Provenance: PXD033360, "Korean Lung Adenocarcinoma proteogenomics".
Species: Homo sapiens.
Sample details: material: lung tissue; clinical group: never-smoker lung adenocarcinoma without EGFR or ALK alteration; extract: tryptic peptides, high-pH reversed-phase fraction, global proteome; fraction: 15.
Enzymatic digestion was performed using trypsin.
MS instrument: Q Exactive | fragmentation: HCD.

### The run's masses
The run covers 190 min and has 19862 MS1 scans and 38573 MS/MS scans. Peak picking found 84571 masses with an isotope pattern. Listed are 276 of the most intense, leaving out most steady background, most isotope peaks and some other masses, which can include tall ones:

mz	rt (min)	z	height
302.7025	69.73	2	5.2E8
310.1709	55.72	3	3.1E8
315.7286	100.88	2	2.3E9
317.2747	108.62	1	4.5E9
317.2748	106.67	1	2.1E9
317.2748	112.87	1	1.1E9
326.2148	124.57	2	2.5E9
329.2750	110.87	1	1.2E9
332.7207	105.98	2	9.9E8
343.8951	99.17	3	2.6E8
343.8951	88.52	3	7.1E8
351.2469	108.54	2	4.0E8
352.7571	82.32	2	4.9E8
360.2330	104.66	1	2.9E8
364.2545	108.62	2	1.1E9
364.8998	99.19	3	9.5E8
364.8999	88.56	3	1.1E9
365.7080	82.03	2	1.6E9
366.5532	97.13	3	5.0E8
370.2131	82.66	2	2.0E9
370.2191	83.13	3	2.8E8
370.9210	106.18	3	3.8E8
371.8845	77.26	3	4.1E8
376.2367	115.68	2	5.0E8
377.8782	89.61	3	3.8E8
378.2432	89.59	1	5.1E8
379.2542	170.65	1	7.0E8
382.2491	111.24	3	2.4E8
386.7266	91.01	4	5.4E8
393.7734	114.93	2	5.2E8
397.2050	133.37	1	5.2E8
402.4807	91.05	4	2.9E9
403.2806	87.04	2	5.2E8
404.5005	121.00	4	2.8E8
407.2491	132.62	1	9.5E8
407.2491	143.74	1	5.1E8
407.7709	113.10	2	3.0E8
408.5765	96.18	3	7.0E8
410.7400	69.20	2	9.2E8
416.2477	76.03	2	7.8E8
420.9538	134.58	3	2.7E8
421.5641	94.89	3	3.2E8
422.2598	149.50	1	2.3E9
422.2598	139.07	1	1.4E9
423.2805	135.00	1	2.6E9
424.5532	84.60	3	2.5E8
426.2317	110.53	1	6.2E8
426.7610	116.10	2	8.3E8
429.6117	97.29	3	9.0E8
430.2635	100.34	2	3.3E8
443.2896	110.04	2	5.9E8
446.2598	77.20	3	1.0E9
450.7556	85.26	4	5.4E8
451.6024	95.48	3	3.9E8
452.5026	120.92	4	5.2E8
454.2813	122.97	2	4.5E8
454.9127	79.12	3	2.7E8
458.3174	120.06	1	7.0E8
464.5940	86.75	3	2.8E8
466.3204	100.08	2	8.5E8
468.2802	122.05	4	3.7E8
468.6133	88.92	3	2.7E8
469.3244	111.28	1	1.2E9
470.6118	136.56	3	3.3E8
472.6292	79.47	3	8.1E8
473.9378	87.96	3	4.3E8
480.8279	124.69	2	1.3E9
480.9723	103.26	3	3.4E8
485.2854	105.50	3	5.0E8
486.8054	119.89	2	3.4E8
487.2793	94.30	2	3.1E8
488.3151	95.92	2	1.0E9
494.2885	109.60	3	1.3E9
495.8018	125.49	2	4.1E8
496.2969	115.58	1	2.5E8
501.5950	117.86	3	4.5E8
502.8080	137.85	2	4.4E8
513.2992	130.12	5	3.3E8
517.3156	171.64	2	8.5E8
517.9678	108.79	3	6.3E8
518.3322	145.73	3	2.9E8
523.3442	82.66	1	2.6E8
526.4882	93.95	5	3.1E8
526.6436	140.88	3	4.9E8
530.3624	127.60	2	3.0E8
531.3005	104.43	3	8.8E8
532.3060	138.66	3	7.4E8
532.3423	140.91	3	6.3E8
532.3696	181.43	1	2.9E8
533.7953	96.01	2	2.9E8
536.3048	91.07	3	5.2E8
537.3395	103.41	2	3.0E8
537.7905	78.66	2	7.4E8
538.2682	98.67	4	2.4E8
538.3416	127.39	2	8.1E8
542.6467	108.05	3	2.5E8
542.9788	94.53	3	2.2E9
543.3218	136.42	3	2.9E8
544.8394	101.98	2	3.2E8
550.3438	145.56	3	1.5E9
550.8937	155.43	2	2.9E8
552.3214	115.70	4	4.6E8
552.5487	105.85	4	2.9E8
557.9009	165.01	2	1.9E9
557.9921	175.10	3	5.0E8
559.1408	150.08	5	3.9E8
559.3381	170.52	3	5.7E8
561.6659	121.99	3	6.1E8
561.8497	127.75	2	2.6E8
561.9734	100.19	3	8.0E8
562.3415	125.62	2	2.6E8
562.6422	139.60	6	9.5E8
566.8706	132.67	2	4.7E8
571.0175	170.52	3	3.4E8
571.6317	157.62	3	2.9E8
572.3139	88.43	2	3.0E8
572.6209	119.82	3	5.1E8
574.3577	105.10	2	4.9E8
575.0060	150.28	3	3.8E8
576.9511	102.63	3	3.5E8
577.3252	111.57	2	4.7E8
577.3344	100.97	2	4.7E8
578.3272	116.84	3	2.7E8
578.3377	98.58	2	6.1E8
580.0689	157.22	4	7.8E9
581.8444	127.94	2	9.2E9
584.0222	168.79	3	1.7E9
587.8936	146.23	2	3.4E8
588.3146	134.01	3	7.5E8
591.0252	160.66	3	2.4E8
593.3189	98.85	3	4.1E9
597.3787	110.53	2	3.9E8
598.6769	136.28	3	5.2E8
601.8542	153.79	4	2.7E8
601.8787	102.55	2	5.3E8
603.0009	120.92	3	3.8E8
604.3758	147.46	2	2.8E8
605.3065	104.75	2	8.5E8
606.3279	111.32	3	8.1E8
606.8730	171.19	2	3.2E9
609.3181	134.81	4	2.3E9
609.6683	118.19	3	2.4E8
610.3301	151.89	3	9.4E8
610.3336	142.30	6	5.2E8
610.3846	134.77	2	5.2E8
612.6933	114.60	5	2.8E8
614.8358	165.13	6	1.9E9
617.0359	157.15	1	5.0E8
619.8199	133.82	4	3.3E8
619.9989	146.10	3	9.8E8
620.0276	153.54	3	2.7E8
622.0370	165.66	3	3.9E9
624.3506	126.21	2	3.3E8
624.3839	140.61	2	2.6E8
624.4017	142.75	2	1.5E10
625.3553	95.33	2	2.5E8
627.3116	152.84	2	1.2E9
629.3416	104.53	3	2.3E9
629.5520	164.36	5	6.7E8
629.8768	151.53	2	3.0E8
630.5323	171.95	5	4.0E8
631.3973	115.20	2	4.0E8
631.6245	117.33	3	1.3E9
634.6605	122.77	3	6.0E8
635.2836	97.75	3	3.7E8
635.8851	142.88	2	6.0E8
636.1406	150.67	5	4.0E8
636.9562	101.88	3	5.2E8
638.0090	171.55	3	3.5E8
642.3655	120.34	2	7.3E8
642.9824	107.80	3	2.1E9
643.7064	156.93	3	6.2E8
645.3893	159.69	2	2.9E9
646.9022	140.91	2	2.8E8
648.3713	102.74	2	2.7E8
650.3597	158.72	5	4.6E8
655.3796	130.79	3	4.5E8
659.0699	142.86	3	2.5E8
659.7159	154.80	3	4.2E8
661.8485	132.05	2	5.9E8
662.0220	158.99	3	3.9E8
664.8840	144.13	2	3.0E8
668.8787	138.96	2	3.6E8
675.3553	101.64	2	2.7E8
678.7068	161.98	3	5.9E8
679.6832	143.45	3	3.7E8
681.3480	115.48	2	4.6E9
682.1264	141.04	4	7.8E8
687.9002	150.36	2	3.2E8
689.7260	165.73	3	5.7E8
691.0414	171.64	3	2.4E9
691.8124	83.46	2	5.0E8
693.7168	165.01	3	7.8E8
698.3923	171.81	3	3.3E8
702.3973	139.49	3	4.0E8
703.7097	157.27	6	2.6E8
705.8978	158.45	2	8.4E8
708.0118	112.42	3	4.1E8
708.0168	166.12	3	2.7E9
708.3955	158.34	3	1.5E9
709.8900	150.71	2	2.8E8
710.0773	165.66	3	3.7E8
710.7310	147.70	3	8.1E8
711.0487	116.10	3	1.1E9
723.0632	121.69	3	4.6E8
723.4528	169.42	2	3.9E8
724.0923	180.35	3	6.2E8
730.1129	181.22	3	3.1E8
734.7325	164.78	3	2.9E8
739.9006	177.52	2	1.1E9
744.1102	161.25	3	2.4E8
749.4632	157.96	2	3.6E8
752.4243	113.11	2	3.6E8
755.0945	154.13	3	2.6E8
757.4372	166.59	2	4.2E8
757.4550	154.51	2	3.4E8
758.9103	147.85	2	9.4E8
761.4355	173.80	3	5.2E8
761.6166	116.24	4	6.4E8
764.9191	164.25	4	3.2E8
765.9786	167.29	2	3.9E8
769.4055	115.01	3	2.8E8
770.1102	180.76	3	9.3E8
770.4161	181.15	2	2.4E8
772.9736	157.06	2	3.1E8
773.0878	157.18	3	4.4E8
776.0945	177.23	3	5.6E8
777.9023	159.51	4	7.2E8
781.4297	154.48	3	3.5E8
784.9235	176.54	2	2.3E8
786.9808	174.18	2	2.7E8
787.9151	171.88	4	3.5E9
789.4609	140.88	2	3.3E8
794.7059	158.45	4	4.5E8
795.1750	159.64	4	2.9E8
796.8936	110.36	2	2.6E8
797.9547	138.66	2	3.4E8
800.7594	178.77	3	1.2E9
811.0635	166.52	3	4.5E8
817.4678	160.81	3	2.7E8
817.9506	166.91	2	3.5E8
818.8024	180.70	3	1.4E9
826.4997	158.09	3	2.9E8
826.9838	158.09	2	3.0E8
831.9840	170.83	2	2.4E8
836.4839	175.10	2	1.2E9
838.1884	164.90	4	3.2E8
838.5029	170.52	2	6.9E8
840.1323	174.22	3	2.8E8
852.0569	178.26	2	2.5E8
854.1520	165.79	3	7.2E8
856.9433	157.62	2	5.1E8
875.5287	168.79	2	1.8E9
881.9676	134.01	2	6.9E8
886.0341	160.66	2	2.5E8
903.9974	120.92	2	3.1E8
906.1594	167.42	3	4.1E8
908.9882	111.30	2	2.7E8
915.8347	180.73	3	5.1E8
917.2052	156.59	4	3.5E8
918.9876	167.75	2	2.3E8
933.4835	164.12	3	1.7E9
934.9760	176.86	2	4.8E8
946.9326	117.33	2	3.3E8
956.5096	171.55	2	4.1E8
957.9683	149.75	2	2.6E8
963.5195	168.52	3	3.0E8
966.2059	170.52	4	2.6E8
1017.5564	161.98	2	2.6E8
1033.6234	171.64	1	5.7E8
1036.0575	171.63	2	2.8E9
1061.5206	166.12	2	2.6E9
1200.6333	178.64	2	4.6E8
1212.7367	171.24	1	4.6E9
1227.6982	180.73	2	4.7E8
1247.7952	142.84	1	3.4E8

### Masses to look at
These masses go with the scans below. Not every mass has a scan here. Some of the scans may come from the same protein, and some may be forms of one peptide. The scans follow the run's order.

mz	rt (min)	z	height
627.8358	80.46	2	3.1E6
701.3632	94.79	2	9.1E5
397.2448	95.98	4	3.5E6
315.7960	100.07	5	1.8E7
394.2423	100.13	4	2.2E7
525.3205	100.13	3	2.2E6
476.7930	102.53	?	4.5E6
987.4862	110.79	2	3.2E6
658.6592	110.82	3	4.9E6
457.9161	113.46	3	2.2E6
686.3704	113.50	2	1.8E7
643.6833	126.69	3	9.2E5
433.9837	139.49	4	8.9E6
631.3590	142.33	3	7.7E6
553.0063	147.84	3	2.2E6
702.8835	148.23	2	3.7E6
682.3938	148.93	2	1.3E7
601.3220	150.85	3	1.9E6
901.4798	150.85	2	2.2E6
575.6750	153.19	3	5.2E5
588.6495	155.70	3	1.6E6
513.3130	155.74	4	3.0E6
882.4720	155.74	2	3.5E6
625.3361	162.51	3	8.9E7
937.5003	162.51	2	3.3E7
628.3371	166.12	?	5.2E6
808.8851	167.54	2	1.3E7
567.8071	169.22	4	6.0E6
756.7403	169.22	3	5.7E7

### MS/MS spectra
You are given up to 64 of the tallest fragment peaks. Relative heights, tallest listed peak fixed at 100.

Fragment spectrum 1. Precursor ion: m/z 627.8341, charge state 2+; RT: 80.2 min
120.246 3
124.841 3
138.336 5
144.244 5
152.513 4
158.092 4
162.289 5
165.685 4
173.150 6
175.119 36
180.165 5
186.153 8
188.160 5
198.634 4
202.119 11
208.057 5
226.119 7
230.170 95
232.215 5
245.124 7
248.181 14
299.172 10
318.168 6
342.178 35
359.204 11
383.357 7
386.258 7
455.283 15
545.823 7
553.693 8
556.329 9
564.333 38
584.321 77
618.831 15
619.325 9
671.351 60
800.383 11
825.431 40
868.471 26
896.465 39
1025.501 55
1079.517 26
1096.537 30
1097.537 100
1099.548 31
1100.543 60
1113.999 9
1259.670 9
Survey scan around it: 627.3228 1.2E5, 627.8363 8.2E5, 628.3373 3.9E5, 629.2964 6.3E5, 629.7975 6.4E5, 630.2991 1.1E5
Peptide call: (tmt)-PQESPGAPSR (prob. 99%)
Protein: Protein FAM162A (FAM162A, Q96A26)
Fragment assignments:
y1-17: 158.092
y1: 175.119
int PGA: 226.119
tag ion: 230.170
y2-17: 245.124
y3-17: 342.178
y3: 359.204
b2: 455.283
a3: 556.329
b3: 584.321
prec-18^2+: 618.831
prec-17^2+: 619.325
b4: 671.351
y8: 800.383
b6: 825.431
a7: 868.471
b7: 896.465

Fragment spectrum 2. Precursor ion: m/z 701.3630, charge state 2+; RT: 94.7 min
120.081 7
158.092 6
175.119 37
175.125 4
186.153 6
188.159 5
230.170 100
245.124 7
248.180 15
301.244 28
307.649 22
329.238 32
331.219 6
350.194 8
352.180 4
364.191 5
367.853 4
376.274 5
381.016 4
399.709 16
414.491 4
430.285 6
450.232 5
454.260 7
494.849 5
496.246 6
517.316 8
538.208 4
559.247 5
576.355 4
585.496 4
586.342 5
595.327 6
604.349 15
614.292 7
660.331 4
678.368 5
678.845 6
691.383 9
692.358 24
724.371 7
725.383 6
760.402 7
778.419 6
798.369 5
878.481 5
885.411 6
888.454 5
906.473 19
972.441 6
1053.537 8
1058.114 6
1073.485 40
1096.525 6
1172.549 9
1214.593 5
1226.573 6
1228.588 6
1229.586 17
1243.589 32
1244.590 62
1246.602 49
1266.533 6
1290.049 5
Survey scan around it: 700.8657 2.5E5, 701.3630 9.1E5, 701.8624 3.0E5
Peptide call: (tmt)-VTSSSSQFSSR (prob. 99%)
Protein: Run domain Beclin-1-interacting and cysteine-rich domain-containing protein (RUBCN, Q92622)
Fragment assignments:
immonium F: 120.081
y1-17: 158.092
y1: 175.119
tag ion: 230.170
y2-17: 245.124
a1: 301.244
b1: 329.238
b2: 430.285
y4: 496.246
b3: 517.316
a4: 576.355
b4-18: 586.342
b4: 604.349
b5: 691.383
prec-18^2+: 692.358
b6-18: 760.402
b6: 778.419
y7: 798.369
a7: 878.481
y8: 885.411
b7-18: 888.454
b7: 906.473
y9: 972.441
b8: 1053.537
y10: 1073.485

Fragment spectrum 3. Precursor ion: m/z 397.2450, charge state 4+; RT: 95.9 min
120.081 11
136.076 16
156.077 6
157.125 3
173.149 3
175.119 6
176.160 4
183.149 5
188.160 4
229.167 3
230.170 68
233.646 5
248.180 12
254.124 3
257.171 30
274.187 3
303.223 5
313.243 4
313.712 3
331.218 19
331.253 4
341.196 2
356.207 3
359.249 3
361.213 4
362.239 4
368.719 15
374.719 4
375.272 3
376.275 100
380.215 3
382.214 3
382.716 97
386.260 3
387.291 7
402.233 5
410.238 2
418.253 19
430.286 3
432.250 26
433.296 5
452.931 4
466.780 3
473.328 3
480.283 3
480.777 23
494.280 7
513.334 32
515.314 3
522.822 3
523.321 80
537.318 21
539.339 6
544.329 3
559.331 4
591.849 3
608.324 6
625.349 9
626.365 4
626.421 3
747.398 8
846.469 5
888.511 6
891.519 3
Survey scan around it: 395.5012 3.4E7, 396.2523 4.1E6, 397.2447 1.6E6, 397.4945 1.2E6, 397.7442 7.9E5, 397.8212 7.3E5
Peptide call: (tmt)-TYNRVPLHK(tmt) (prob. 99%)
Protein: Protein FAM162A (FAM162A, Q96A26)
Fragment assignments:
immonium Y: 136.076
tag ion: 230.170
y2^2+: 257.171
a1: 303.223
y3^2+: 313.712
b1: 331.218
y1-17: 359.249
y4^2+: 362.239
y1: 376.275
b4^2+: 382.716
b5^2+: 432.250
b6^2+: 480.777
b2: 494.280
y2: 513.334
b7^2+: 537.318
b3: 608.324
y3: 626.421
b4-17: 747.398
b5-17: 846.469

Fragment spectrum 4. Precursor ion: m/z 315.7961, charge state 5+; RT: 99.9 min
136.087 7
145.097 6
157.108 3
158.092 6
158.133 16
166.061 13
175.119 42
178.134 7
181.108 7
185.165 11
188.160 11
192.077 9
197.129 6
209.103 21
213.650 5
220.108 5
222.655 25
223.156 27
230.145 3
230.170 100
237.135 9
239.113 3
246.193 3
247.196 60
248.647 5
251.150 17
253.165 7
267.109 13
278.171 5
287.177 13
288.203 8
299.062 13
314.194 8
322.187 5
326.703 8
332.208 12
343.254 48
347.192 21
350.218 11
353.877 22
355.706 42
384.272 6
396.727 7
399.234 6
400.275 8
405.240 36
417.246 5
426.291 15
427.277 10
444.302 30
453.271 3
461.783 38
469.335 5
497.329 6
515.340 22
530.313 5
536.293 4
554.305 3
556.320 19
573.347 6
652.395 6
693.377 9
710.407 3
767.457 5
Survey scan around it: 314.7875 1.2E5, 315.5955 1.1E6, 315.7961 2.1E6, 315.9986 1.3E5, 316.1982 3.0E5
Peptide call: (tmt)-ITAHLVHELRR selected as M+1 (prob. 99%)
Protein: 3-ketoacyl-CoA thiolase, mitochondrial (ACAA2, P42765)
Fragment assignments:
y1-18: 157.108
y1-17: 158.092
y1: 175.119
int AH-28: 181.108
int AH: 209.103
y3^2+: 222.655
int HL-28: 223.156
tag ion: 230.170
int VH: 237.135
int HE-28: 239.113
int HL: 251.150
int HE: 267.109
y4-18^2+: 278.171
y4^2+: 287.177
y2-17: 314.194
int AHL: 322.187
b4^2+: 326.703
b1: 343.254
y5-17^2+: 347.192
int HLV: 350.218
y8^3+: 353.877
y5^2+: 355.706
y6-17^2+: 396.727
int ELR: 399.234
y6^2+: 405.240
b2-18: 426.291
y3-17: 427.277
b2: 444.302
y7-17^2+: 453.271
y7^2+: 461.783
b3-18: 497.329
b3: 515.340
y8^2+: 530.313
int HELR: 536.293
y4-17: 556.320
y4: 573.347
b4: 652.395
y5-17: 693.377
y5: 710.407

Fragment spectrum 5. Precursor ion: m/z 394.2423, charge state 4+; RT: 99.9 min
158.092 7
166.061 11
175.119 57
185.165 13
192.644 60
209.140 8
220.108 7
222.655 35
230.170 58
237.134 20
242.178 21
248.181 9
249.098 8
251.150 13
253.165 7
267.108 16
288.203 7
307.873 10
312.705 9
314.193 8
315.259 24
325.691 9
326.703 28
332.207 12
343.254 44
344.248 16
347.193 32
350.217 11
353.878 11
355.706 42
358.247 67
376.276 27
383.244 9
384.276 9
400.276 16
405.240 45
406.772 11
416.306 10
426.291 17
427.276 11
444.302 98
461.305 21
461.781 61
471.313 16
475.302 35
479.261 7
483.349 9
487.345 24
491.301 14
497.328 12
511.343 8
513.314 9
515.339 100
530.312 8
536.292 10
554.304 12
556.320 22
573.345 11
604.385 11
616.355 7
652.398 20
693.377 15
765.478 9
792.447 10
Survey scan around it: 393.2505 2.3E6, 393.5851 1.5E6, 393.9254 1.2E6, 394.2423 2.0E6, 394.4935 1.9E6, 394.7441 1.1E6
Peptide call: (tmt)-ITAHLVHELRR (prob. 99%)
Protein: 3-ketoacyl-CoA thiolase, mitochondrial (ACAA2, P42765)
Fragment assignments:
y1-17: 158.092
y1: 175.119
int VH-28: 209.140
y3^2+: 222.655
tag ion: 230.170
int VH: 237.134
int HE-18: 249.098
int HL: 251.150
int HE: 267.108
y2-17: 314.193
a1: 315.259
b4^2+: 326.703
b1: 343.254
y5-17^2+: 347.193
int HLV: 350.217
y8^3+: 353.878
y5^2+: 355.706
b5^2+: 383.244
y6^2+: 405.240
a2: 416.306
b2-18: 426.291
y3-17: 427.276
b2: 444.302
y7^2+: 461.781
int LVHE: 479.261
a3: 487.345
b3-18: 497.328
b3: 515.339
y8^2+: 530.312
int HELR: 536.292
y4-17: 556.320
y4: 573.345
y10^2+: 616.355
b4: 652.398
y5-17: 693.377
b5: 765.478
y6-17: 792.447

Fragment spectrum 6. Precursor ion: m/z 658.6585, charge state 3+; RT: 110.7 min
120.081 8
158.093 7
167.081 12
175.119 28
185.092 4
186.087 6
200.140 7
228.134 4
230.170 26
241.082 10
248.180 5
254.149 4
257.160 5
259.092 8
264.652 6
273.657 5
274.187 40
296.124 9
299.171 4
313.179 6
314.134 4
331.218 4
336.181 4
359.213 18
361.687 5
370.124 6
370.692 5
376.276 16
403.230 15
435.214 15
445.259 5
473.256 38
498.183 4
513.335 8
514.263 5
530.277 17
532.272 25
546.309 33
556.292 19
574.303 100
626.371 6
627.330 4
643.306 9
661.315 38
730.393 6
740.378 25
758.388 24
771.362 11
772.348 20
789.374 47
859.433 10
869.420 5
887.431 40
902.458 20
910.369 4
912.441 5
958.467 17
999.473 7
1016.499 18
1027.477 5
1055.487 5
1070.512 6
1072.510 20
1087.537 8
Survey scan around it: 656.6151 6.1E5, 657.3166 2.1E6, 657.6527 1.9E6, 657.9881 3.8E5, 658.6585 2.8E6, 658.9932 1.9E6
Peptide call: (tmt)-ENTPSEANLQEEEVR (prob. 99%)
Protein: RNA-binding protein with multiple splicing (RBPMS, Q93062)
Fragment assignments:
y1-17: 158.093
int PS-18: 167.081
y1: 175.119
int PS: 185.092
int AN: 186.087
int NL-28: 200.140
int NL: 228.134
tag ion: 230.170
int EE-18: 241.082
y2-17: 257.160
int EE: 259.092
y2: 274.187
int PSE-18: 296.124
int ANL: 299.171
int PSE: 314.134
a1: 331.218
b1: 359.213
y3: 403.230
a2: 445.259
b2: 473.256
y4-18: 514.263
y4: 532.272
a3: 546.309
b3-18: 556.292
b3: 574.303
y5-18: 643.306
y5: 661.315
a5: 730.393
b5-18: 740.378
b5: 758.388
y6-18: 771.362
y6-17: 772.348
y6: 789.374
a6: 859.433
b6-18: 869.420
b6: 887.431
y7: 902.458
b7: 958.467
y8-17: 999.473
y8: 1016.499
b8-17: 1055.487
y9-17: 1070.512
b8: 1072.510
y9: 1087.537

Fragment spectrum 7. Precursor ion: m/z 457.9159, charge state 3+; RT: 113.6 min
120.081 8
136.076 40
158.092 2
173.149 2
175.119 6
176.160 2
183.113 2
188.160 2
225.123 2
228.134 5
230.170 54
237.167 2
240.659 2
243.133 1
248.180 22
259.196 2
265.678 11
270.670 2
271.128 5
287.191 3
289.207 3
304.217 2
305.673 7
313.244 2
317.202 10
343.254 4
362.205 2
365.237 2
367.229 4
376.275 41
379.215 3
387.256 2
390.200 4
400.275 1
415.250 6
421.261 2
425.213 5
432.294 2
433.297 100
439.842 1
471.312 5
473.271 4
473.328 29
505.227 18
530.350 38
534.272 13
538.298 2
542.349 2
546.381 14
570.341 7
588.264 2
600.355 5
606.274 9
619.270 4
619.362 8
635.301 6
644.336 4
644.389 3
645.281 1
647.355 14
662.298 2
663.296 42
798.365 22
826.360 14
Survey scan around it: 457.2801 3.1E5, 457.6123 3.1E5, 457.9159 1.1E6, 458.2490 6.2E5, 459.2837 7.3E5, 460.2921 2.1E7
Peptide call: (tmt)-C(cam)DTGYIGK(tmt) (prob. 99%)
Protein: Integrin beta-2 (ITGB2, P05107)
Fragment assignments:
immonium Y: 136.076
tag ion: 230.170
a1: 362.205
y1: 376.275
b1: 390.200
y2: 433.297
b2: 505.227
y3: 546.381
b3-18: 588.264
b3: 606.274
a4: 635.301
b4-18: 645.281
b4: 663.296
a5: 798.365
b5: 826.360

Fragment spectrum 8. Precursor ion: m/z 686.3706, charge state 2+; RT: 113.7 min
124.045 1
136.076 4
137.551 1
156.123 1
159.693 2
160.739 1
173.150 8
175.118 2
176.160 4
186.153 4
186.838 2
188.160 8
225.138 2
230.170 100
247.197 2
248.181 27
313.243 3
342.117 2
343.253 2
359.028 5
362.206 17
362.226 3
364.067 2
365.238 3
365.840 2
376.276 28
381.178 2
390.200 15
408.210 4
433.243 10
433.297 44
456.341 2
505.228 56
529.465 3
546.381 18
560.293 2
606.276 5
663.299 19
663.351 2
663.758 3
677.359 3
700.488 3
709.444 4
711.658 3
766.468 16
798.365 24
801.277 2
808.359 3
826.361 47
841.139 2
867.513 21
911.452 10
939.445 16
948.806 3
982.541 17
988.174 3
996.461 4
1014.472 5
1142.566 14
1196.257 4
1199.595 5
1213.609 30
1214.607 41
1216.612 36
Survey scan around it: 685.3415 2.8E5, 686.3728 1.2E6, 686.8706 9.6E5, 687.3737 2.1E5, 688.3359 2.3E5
The same neutral mass as scan 7, in a different charge state and at about the same time. Shared peaks include scan 7's b1, b2, b3, b4, b5, y1, y2 and y3.
Peptide call: (tmt)-C(cam)DTGYIGK(tmt) (prob. 99%)
Protein: Integrin beta-2 (ITGB2, P05107)
Fragment assignments:
immonium Y: 136.076
tag ion: 230.170
a1: 362.206
y1: 376.276
b1: 390.200
y2: 433.297
b2: 505.228
y3: 546.381
b3: 606.276
b4: 663.299
prec-18^2+: 677.359
y4: 709.444
y5: 766.468
a5: 798.365
b5: 826.361
y6: 867.513
a6: 911.452
b6: 939.445
y7: 982.541
b7: 996.461

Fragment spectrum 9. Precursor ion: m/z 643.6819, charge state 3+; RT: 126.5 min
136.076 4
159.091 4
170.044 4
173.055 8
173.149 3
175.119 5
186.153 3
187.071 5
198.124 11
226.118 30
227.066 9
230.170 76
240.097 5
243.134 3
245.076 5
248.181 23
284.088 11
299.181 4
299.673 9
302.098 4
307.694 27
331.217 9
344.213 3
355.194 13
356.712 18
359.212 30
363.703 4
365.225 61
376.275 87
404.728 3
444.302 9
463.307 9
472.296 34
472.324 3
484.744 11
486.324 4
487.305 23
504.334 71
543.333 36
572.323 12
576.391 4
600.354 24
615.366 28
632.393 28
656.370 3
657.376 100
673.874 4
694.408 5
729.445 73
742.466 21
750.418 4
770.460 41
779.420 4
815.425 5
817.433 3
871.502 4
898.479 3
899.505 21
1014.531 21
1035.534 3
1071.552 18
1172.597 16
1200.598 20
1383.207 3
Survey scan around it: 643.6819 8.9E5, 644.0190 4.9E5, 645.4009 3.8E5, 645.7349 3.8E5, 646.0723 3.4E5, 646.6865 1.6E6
Peptide call: (tmt)-ELAGGLEDGEPQQK(tmt) (prob. 99%)
Protein: Zinc phosphodiesterase ELAC protein 2 (ELAC2, Q9BQ52)
Fragment assignments:
int DG: 173.055
int GE: 187.071
int PQ-28: 198.124
int PQ: 226.118
int ED-18: 227.066
tag ion: 230.170
int LE: 243.134
int ED: 245.076
int EDG-18: 284.088
int EDG: 302.098
a1: 331.217
y4-17^2+: 356.712
b1: 359.212
y4^2+: 365.225
y1: 376.275
a2: 444.302
b2: 472.296
y2-18: 486.324
y2-17: 487.305
y2: 504.334
b3: 543.333
b4: 600.354
y3-17: 615.366
y3: 632.393
b5: 657.376
y4: 729.445
a6: 742.466
b6: 770.460
a7: 871.502
y6-17: 898.479
b7: 899.505
b8: 1014.531
b9: 1071.552
a10: 1172.597
b10: 1200.598

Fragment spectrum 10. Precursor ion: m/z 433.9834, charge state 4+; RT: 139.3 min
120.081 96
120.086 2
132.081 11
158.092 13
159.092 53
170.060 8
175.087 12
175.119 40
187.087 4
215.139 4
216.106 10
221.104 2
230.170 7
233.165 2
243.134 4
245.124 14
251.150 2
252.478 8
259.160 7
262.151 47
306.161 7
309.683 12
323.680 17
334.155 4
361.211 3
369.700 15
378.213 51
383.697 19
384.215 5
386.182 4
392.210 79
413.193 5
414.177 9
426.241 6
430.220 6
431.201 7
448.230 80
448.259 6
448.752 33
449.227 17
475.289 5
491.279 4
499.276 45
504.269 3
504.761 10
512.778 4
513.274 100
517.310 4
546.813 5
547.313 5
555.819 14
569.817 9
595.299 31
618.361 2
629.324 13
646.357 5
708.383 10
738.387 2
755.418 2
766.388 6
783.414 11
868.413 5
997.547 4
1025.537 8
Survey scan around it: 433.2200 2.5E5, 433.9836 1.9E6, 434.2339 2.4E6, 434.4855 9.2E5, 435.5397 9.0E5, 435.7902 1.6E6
Peptide call: (tmt)-MREHLELFWSR (prob. 99%)
Protein: Clathrin heavy chain 1 (CLTC, Q00610)
Fragment assignments:
immonium F: 120.081
y1-17: 158.092
immonium W: 159.092
y1: 175.119
int LE-28: 215.139
y3-17^2+: 216.106
tag ion: 230.170
int LE: 243.134
y2-17: 245.124
int HL: 251.150
b2^2+: 259.160
y2: 262.151
int FW-28: 306.161
b3^2+: 323.680
int FW: 334.155
b1: 361.211
b4-17^2+: 383.697
b4^2+: 392.210
y3-18: 430.220
y3-17: 431.201
y3: 448.230
b5^2+: 448.752
b6-18^2+: 504.269
b6-17^2+: 504.761
b6^2+: 513.274
b2: 517.310
b7^2+: 569.817
y4: 595.299
a3: 618.361
b3-17: 629.324
b3: 646.357
y5: 708.383
a4: 755.418
b4-17: 766.388
b4: 783.414
a6: 997.547
b6: 1025.537

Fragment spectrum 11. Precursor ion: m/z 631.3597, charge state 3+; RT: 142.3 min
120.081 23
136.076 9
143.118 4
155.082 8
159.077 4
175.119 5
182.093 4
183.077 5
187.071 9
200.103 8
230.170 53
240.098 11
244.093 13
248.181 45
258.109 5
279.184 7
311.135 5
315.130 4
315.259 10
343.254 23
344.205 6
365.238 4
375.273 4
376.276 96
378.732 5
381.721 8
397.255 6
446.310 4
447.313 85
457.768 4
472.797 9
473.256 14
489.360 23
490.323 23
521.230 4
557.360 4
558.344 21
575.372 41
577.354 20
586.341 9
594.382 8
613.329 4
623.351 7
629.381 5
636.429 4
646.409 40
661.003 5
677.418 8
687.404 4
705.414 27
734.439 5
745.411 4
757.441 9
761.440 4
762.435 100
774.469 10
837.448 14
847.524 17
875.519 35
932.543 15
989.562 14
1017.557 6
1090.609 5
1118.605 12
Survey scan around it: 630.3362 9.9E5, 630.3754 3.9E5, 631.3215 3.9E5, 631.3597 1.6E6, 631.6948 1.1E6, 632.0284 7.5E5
Peptide call: (tmt)-LFSQGIGGEQAQAK(tmt) (prob. 99%)
Protein: Conserved oligomeric Golgi complex subunit 4 (COG4, Q9H9E3)
Fragment assignments:
immonium F: 120.081
int GE-28: 159.077
int GE: 187.071
int QA: 200.103
tag ion: 230.170
int EQ-18: 240.098
int GGE: 244.093
int EQ: 258.109
int GEQ: 315.130
a1: 315.259
b1: 343.254
y1: 376.276
y2: 447.313
b2: 490.323
y3-18: 557.360
y3-17: 558.344
y3: 575.372
b3: 577.354
y4-17: 629.381
y4: 646.409
a4: 677.418
b4-18: 687.404
b4: 705.414
a5: 734.439
b5-17: 745.411
y5-17: 757.441
b5: 762.435
y5: 774.469
a6: 847.524
b6: 875.519
b7: 932.543
b8: 989.562
y8: 1017.557
a9: 1090.609
b9: 1118.605

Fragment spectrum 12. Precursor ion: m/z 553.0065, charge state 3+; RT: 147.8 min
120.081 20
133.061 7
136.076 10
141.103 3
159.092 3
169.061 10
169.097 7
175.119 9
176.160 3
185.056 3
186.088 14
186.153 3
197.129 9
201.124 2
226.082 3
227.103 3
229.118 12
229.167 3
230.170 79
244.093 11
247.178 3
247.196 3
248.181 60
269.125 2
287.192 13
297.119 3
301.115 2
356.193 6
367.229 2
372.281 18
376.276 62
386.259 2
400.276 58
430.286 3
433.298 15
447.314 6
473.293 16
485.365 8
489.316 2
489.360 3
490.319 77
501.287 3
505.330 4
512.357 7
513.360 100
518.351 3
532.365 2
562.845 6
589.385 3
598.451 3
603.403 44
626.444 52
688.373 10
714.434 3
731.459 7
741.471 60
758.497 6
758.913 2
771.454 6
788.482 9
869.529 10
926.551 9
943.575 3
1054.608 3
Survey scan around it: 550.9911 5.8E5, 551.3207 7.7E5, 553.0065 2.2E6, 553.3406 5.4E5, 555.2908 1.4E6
Peptide call: (tmt)-GILLDQGQLNK(tmt) (prob. 99%)
Protein: Clathrin heavy chain 1 (CLTC, Q00610) (or a close relative)
Fragment assignments:
int QG: 186.088
int LD-28: 201.124
int LD: 229.118
tag ion: 230.170
int DQ: 244.093
b1: 287.192
int DQG: 301.115
int QLN: 356.193
a2: 372.281
y1: 376.276
b2: 400.276
y2-17: 473.293
a3: 485.365
y2: 490.319
b3: 513.360
a4: 598.451
y3: 603.403
b4: 626.444
y4-17: 714.434
y4: 731.459
b5: 741.471
y5-17: 771.454
y5: 788.482
b6: 869.529
b7: 926.551
b8: 1054.608

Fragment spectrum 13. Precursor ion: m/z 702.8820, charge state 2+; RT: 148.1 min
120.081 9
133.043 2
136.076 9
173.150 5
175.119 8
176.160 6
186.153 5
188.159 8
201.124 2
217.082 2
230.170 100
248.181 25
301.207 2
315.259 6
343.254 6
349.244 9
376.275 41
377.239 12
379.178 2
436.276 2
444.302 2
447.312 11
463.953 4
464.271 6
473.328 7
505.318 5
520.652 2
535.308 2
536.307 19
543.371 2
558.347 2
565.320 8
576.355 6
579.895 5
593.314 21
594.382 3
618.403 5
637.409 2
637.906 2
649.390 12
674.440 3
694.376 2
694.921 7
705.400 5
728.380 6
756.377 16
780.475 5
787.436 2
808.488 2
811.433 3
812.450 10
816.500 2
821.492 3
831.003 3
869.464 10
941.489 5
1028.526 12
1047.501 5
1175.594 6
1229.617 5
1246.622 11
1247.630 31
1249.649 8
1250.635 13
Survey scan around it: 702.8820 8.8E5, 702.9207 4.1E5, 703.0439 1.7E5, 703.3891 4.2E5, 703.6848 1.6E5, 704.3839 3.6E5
Peptide call: (tmt)-FSEYLC(cam)K(tmt) (prob. 99%)
Protein: Conserved oligomeric Golgi complex subunit 4 (COG4, Q9H9E3)
Fragment assignments:
immonium F: 120.081
immonium C(cam): 133.043
immonium Y: 136.076
tag ion: 230.170
a1: 349.244
y1: 376.275
b1: 377.239
a2: 436.276
b2: 464.271
y2: 536.307
a3: 565.320
b3: 593.314
y3: 649.390
prec-17^2+: 694.376
a4: 728.380
b4: 756.377
y4: 812.450
b5: 869.464
y5: 941.489
y6: 1028.526

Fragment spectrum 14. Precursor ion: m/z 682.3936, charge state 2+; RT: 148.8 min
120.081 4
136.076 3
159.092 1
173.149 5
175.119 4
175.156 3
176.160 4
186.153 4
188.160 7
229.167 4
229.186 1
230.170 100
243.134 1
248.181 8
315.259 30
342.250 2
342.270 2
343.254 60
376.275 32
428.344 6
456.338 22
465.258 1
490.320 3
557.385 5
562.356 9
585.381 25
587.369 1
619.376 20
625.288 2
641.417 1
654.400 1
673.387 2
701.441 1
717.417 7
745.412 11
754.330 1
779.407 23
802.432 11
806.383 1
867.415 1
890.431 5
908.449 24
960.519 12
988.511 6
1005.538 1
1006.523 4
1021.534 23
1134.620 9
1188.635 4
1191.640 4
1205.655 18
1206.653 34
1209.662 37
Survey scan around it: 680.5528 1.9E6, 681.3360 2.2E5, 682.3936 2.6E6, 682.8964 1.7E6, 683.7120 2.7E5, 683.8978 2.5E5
Peptide call: (tmt)-LIEC(cam)GWK(tmt) (prob. 99%)
Protein: Transcription and mRNA export factor ENY2 (ENY2, Q9NPA8)
Fragment assignments:
immonium W: 159.092
tag ion: 230.170
int IE: 243.134
a1: 315.259
b1: 343.254
y1: 376.275
a2: 428.344
b2: 456.338
a3: 557.385
y2: 562.356
b3: 585.381
y3: 619.376
prec-18^2+: 673.387
a4: 717.417
b4: 745.412
y4: 779.407
b5: 802.432
y5-18: 890.431
y5: 908.449
a6: 960.519
b6: 988.511
y6: 1021.534

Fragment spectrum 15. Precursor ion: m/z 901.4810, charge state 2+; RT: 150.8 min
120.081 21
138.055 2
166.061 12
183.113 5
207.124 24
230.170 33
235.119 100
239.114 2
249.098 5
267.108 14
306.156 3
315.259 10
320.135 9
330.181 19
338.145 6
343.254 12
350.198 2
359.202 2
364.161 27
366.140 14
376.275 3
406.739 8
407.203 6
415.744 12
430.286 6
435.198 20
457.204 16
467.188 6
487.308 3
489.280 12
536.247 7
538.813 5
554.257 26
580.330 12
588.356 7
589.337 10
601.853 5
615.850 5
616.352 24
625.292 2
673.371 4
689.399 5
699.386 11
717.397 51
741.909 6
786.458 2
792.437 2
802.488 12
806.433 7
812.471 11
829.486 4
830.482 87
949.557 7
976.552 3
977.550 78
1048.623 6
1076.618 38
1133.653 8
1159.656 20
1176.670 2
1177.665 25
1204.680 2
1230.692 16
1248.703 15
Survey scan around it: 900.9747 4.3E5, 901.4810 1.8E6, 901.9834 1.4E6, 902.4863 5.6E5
Peptide call: (tmt)-ISGETIFVTAPHEAT (prob. 99%)
Protein: Clathrin heavy chain 1 (CLTC, Q00610)
Fragment assignments:
immonium F: 120.081
int PH-28: 207.124
tag ion: 230.170
int PH: 235.119
int HE-28: 239.114
int HE-18: 249.098
int HE: 267.108
int APH: 306.156
a1: 315.259
int HEA-18: 320.135
int HEA: 338.145
b1: 343.254
int PHE: 364.161
int TAPH: 407.203
b2: 430.286
int APHE: 435.198
y4: 457.204
b3: 487.308
y5-18: 536.247
y5: 554.257
a4: 588.356
b4: 616.352
y6: 625.292
a5: 689.399
b5-18: 699.386
b5: 717.397
b12^2+: 741.909
a6: 802.488
b13^2+: 806.433
b6-18: 812.471
b6: 830.482
a7: 949.557
b7: 977.550
a8: 1048.623
b8: 1076.618
b9-18: 1159.656
b9: 1177.665
b10-18: 1230.692
b10: 1248.703

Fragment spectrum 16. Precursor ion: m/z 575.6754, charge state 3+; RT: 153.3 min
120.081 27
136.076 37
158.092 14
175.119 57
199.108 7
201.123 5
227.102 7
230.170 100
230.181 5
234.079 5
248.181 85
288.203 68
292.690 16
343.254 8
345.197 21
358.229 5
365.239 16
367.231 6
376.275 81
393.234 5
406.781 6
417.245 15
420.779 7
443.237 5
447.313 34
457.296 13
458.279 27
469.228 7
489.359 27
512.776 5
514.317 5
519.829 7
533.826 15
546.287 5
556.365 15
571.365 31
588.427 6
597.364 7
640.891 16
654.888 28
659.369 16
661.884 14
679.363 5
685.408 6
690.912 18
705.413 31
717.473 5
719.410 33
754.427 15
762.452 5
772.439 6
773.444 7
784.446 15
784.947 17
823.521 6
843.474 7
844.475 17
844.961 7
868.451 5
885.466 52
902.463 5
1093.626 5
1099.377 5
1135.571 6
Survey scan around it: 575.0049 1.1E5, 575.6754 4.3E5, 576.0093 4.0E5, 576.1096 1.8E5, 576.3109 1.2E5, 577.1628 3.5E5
Peptide call: (tmt)-DILLRPELEELR (prob. 99%)
Protein: NADH-cytochrome b5 reductase 3 (CYB5R3, P00387)
Fragment assignments:
y1-17: 158.092
y1: 175.119
tag ion: 230.170
y2: 288.203
b1: 345.197
y3: 417.245
b5^2+: 420.779
y7^2+: 443.237
b2: 458.279
int PELE: 469.228
y8-17^2+: 512.776
b7^2+: 533.826
y4: 546.287
b3: 571.365
b9^2+: 654.888
y5: 659.369
y11^2+: 690.912
b10^2+: 719.410
b5-17: 823.521
y7: 885.466

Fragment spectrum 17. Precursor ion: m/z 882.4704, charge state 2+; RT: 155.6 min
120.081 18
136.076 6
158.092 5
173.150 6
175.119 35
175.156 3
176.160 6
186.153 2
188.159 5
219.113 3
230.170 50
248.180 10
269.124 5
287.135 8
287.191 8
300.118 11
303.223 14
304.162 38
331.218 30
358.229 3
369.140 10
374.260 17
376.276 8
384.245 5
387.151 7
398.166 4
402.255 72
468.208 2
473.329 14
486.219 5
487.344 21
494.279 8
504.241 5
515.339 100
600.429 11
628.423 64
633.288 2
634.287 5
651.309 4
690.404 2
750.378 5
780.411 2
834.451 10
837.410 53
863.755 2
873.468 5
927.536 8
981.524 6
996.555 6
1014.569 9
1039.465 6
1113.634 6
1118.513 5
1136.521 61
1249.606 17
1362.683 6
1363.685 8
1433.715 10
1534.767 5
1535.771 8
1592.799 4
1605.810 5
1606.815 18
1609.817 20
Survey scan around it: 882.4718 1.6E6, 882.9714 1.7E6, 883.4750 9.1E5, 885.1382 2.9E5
Peptide call: (tmt)-TALLPSDSVFAEER (prob. 99%)
Protein: Zinc finger protein 638 (ZNF638, Q14966)
Fragment assignments:
immonium F: 120.081
y1-17: 158.092
y1: 175.119
int FA: 219.113
tag ion: 230.170
y2-17: 287.135
int PSD: 300.118
a1: 303.223
y2: 304.162
b1: 331.218
a2: 374.260
b2-18: 384.245
int PSDS: 387.151
b2: 402.255
y8-17^2+: 468.208
int PSDSV: 486.219
a3: 487.344
y4: 504.241
b3: 515.339
a4: 600.429
b4: 628.423
int PSDSVF: 633.288
y5-17: 634.287
y5: 651.309
y6: 750.378
y7: 837.410
prec-18^2+: 873.468
b7: 927.536
b8-18: 996.555
b8: 1014.569
y9: 1039.465
b9: 1113.634
y10-18: 1118.513
y10: 1136.521
y11: 1249.606
y12: 1362.683
y12 M+1: 1363.685
y13: 1433.715

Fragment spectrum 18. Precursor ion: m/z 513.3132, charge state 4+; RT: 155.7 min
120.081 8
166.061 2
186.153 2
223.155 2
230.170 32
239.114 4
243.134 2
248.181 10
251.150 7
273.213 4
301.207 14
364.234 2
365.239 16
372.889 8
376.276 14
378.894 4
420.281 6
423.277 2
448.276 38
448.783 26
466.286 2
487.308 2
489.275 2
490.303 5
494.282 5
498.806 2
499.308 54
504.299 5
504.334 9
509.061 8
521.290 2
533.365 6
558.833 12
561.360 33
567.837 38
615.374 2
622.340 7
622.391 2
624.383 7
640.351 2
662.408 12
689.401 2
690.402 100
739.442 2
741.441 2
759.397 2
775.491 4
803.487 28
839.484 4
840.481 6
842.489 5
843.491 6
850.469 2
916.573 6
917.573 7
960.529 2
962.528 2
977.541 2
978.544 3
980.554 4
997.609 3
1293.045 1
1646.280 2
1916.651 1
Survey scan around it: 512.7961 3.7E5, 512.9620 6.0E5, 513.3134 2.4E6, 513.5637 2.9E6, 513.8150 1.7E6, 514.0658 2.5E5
Peptide call: unidentified

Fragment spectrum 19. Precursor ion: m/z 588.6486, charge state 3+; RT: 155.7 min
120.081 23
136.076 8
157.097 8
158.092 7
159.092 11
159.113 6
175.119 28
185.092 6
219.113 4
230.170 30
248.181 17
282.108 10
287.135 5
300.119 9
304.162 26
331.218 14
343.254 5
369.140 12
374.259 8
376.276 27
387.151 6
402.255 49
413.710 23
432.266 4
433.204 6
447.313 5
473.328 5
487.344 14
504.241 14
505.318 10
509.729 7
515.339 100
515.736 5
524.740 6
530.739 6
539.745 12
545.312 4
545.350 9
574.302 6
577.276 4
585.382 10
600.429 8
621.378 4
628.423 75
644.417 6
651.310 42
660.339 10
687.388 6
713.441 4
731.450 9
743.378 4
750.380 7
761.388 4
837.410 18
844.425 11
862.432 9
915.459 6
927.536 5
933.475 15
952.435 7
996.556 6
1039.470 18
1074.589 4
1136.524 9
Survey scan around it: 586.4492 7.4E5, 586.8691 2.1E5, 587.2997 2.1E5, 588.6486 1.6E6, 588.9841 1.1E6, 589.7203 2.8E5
The same neutral mass as scan 17, at another charge and at about the same time. Recurring here: that scan's y1, y2, y4, y5, y6, y7, y9 and y10.
Peptide call: (tmt)-TALLPSDSVFAEER (prob. 99%)
Protein: Zinc finger protein 638 (ZNF638, Q14966)
Fragment assignments:
immonium F: 120.081
int PS-28: 157.097
y1-17: 158.092
y1: 175.119
int PS: 185.092
int FA: 219.113
tag ion: 230.170
int PSD-18: 282.108
y2-17: 287.135
int PSD: 300.119
y2: 304.162
b1: 331.218
a2: 374.259
int PSDS: 387.151
b2: 402.255
y3: 433.204
a3: 487.344
y4: 504.241
b3: 515.339
a4: 600.429
b4: 628.423
y5: 651.310
y6: 750.380
y7: 837.410
b7: 927.536
y8: 952.435
b8-18: 996.556
y9: 1039.470
y10: 1136.524

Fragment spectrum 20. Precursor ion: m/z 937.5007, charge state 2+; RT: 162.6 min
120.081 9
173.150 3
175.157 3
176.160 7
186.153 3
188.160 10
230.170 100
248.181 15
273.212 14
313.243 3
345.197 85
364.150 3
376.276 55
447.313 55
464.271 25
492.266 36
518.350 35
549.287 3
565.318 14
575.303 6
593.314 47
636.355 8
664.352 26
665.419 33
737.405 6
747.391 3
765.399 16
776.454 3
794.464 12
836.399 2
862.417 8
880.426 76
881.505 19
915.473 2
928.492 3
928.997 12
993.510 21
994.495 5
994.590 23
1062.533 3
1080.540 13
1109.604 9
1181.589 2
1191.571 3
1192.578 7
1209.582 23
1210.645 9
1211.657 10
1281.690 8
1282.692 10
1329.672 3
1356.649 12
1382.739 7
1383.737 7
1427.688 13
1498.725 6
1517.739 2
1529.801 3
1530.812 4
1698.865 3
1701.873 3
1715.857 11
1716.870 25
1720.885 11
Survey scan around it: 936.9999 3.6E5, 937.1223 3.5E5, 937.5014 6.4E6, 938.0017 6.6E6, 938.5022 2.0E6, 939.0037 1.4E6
Peptide call: (tmt)-DFTATDLSEFAAK(tmt) (prob. 99%)
Protein: 3-ketoacyl-CoA thiolase, mitochondrial (ACAA2, P42765)
Fragment assignments:
immonium F: 120.081
tag ion: 230.170
b1: 345.197
int SEF: 364.150
y1: 376.276
y2: 447.313
a2: 464.271
b2: 492.266
y3: 518.350
a3: 565.318
b3-18: 575.303
b3: 593.314
a4: 636.355
b4: 664.352
y4: 665.419
a5: 737.405
b5-18: 747.391
b5: 765.399
y5-18: 776.454
y5: 794.464
b6-18: 862.417
b6: 880.426
prec-18^2+: 928.492
prec-17^2+: 928.997
b7: 993.510
b8-18: 1062.533
b8: 1080.540
y8: 1109.604
a9: 1181.589
b9-18: 1191.571
b9: 1209.582
y9: 1210.645
y9 M+1: 1211.657
y10: 1281.690
y10 M+1: 1282.692
b10: 1356.649
y11: 1382.739
y11 M+1: 1383.737
b11: 1427.688
b12: 1498.725
y12: 1529.801
y12 M+1: 1530.812

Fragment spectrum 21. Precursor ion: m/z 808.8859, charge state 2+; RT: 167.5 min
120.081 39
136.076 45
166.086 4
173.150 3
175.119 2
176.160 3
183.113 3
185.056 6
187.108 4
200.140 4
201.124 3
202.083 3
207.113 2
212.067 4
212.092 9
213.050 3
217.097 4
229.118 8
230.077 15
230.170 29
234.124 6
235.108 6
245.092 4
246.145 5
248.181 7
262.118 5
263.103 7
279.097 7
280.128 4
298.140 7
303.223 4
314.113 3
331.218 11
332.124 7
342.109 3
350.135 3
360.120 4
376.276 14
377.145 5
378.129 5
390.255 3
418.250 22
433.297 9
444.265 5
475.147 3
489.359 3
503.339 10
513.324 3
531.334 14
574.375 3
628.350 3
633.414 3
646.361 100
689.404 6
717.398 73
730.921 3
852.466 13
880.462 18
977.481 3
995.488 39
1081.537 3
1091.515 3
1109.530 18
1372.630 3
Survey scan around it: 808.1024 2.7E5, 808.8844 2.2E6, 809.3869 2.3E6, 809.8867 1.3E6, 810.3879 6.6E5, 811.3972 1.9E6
Peptide call: (tmt)-TSIDAYDNFDNI (prob. 99%)
Protein: Clathrin heavy chain 1 (CLTC, Q00610)
Fragment assignments:
immonium F: 120.081
immonium Y: 136.076
int SI-18: 183.113
int SI: 201.124
int DN-28: 202.083
int AY-28: 207.113
y2-17: 229.118
int DN: 230.077
tag ion: 230.170
int NF-28: 234.124
int AY: 235.108
y2: 246.145
int NF: 262.118
int FD: 263.103
int YD: 279.097
a1: 303.223
b1: 331.218
int DAY: 350.135
int DNF: 377.145
a2: 390.255
b2: 418.250
a3: 503.339
b3-18: 513.324
b3: 531.334
b4-18: 628.350
b4: 646.361
a5: 689.404
b5: 717.398
a6: 852.466
b6: 880.462
b7-18: 977.481
b7: 995.488
a8: 1081.537
b8-18: 1091.515
b8: 1109.530

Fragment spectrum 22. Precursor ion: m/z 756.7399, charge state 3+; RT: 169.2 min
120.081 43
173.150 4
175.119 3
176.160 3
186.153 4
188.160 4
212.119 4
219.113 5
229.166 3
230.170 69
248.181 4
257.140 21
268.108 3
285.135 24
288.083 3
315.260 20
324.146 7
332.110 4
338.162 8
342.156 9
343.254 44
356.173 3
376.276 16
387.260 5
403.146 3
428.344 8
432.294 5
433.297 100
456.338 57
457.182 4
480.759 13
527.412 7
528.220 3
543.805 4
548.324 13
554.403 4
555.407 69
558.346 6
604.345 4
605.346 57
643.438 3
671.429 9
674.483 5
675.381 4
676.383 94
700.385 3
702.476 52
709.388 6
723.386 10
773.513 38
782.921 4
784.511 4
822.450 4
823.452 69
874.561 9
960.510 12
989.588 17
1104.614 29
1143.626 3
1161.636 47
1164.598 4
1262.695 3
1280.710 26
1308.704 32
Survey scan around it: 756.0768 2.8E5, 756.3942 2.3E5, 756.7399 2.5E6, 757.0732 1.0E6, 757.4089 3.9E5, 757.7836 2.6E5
Peptide call: (tmt)-LLVFATDDGFHFAGDGK(tmt) (prob. 99%)
Protein: Integrin beta-2 (ITGB2, P05107)
Fragment assignments:
immonium F: 120.081
int FA: 219.113
tag ion: 230.170
int FH-28: 257.140
int FH: 285.135
int DDG: 288.083
a1: 315.260
int TDD: 332.110
int GFH: 342.156
b1: 343.254
int HFA: 356.173
y1: 376.276
int ATDD: 403.146
a2: 428.344
y2: 433.297
b2: 456.338
int DGFH: 457.182
y7^2+: 480.759
a3: 527.412
y3: 548.324
b3: 555.407
y4: 605.346
a4: 674.483
y5: 676.383
b4: 702.476
b11^2+: 723.386
b5: 773.513
y6: 823.452
b6: 874.561
y7: 960.510
b7: 989.588
b8: 1104.614
b9-18: 1143.626
b9: 1161.636
y9: 1164.598
a10: 1280.710
b10: 1308.704

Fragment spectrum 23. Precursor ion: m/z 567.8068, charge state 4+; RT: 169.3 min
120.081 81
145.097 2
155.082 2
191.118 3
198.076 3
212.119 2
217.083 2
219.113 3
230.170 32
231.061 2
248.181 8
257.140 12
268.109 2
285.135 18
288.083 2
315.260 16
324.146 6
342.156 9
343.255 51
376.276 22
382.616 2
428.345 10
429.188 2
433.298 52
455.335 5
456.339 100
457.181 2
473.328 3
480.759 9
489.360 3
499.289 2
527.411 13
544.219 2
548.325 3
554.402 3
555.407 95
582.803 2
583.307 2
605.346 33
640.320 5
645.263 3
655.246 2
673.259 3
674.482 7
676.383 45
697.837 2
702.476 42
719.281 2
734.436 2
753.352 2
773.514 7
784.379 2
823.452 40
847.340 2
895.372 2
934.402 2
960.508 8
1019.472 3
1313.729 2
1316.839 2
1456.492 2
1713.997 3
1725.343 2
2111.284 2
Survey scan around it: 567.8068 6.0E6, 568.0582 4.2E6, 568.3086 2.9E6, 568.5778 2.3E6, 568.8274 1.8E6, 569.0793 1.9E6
The same neutral mass as scan 22, at another charge and at about the same time. Shared peaks include scan 22's y1, y2, y3, y4, y5, y6, y7 and y7^2+.
Peptide call: (tmt)-LLVFATDDGFHFAGDGK(tmt) (prob. 99%)
Protein: Integrin beta-2 (ITGB2, P05107)
Fragment assignments:
immonium F: 120.081
int FA-28: 191.118
int TD: 217.083
int FA: 219.113
tag ion: 230.170
int DD: 231.061
int FH-28: 257.140
int FH: 285.135
int DDG: 288.083
a1: 315.260
int GFH: 342.156
b1: 343.255
y1: 376.276
a2: 428.345
y2: 433.298
b2: 456.339
int DGFH: 457.181
y7^2+: 480.759
a3: 527.411
y3: 548.325
b3: 555.407
y9^2+: 582.803
y9^2+ M+1: 583.307
y4: 605.346
y10^2+: 640.320
a4: 674.482
y5: 676.383
y11^2+: 697.837
b4: 702.476
b5: 773.514
y6: 823.452
y7: 960.508

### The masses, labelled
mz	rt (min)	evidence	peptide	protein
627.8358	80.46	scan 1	(tmt)-PQESPGAPSR	FAM162A
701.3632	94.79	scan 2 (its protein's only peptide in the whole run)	(tmt)-VTSSSSQFSSR	RUBCN (rests on one peptide)
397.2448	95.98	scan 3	(tmt)-TYNRVPLHK(tmt)	FAM162A
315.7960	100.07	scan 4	(tmt)-ITAHLVHELRR selected as M+1	ACAA2
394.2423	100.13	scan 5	(tmt)-ITAHLVHELRR	ACAA2
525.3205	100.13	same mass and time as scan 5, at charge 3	(tmt)-ITAHLVHELRR	ACAA2
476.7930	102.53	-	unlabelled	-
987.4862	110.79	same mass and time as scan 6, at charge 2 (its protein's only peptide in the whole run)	(tmt)-ENTPSEANLQEEEVR	RBPMS (rests on one peptide)
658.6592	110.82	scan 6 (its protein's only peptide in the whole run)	(tmt)-ENTPSEANLQEEEVR	RBPMS (rests on one peptide)
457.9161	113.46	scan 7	(tmt)-C(cam)DTGYIGK(tmt)	ITGB2
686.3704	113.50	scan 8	(tmt)-C(cam)DTGYIGK(tmt)	ITGB2
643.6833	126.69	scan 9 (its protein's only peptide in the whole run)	(tmt)-ELAGGLEDGEPQQK(tmt)	ELAC2 (rests on one peptide)
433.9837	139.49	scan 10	(tmt)-MREHLELFWSR	CLTC
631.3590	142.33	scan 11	(tmt)-LFSQGIGGEQAQAK(tmt)	COG4
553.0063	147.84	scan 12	(tmt)-GILLDQGQLNK(tmt)	CLTC (or a close relative)
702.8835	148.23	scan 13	(tmt)-FSEYLC(cam)K(tmt)	COG4
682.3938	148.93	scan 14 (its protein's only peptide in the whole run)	(tmt)-LIEC(cam)GWK(tmt)	ENY2 (rests on one peptide)
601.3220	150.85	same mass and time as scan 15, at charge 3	(tmt)-ISGETIFVTAPHEAT	CLTC
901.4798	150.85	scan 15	(tmt)-ISGETIFVTAPHEAT	CLTC
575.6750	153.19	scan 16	(tmt)-DILLRPELEELR	CYB5R3
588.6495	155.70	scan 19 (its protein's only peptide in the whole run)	(tmt)-TALLPSDSVFAEER	ZNF638 (rests on one peptide)
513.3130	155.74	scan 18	unlabelled	-
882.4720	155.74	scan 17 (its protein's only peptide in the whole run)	(tmt)-TALLPSDSVFAEER	ZNF638 (rests on one peptide)
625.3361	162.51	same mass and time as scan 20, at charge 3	(tmt)-DFTATDLSEFAAK(tmt)	ACAA2
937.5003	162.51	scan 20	(tmt)-DFTATDLSEFAAK(tmt)	ACAA2
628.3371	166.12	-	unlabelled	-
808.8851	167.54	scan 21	(tmt)-TSIDAYDNFDNI	CLTC
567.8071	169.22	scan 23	(tmt)-LLVFATDDGFHFAGDGK(tmt)	ITGB2
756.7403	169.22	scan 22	(tmt)-LLVFATDDGFHFAGDGK(tmt)	ITGB2

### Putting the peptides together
- Scans 1 and 3: 2 peptides of Protein FAM162A (FAM162A, Q96A26). These scans cover residues 44-62 of its 154 residues.
- Scans 4, 5 and 20: 2 peptides of 3-ketoacyl-CoA thiolase, mitochondrial (ACAA2, P42765). These scans cover residues 26-38 and 361-371 of its 397 residues.
- Scans 7, 8, 22 and 23: 2 peptides of Integrin beta-2 (ITGB2, P05107). These scans cover residues 258-274 and 472-479 of its 769 residues.
- Scans 10, 12, 15 and 21: 4 peptides of Clathrin heavy chain 1 (CLTC, Q00610). These scans cover residues 298-312, 419-429, 1332-1342 and 1482-1493 of its 1675 residues. 1 of the peptides could also come from a close relative.
- Scans 11 and 13: 2 peptides of Conserved oligomeric Golgi complex subunit 4 (COG4, Q9H9E3). These scans cover residues 235-241 and 572-585 of its 785 residues.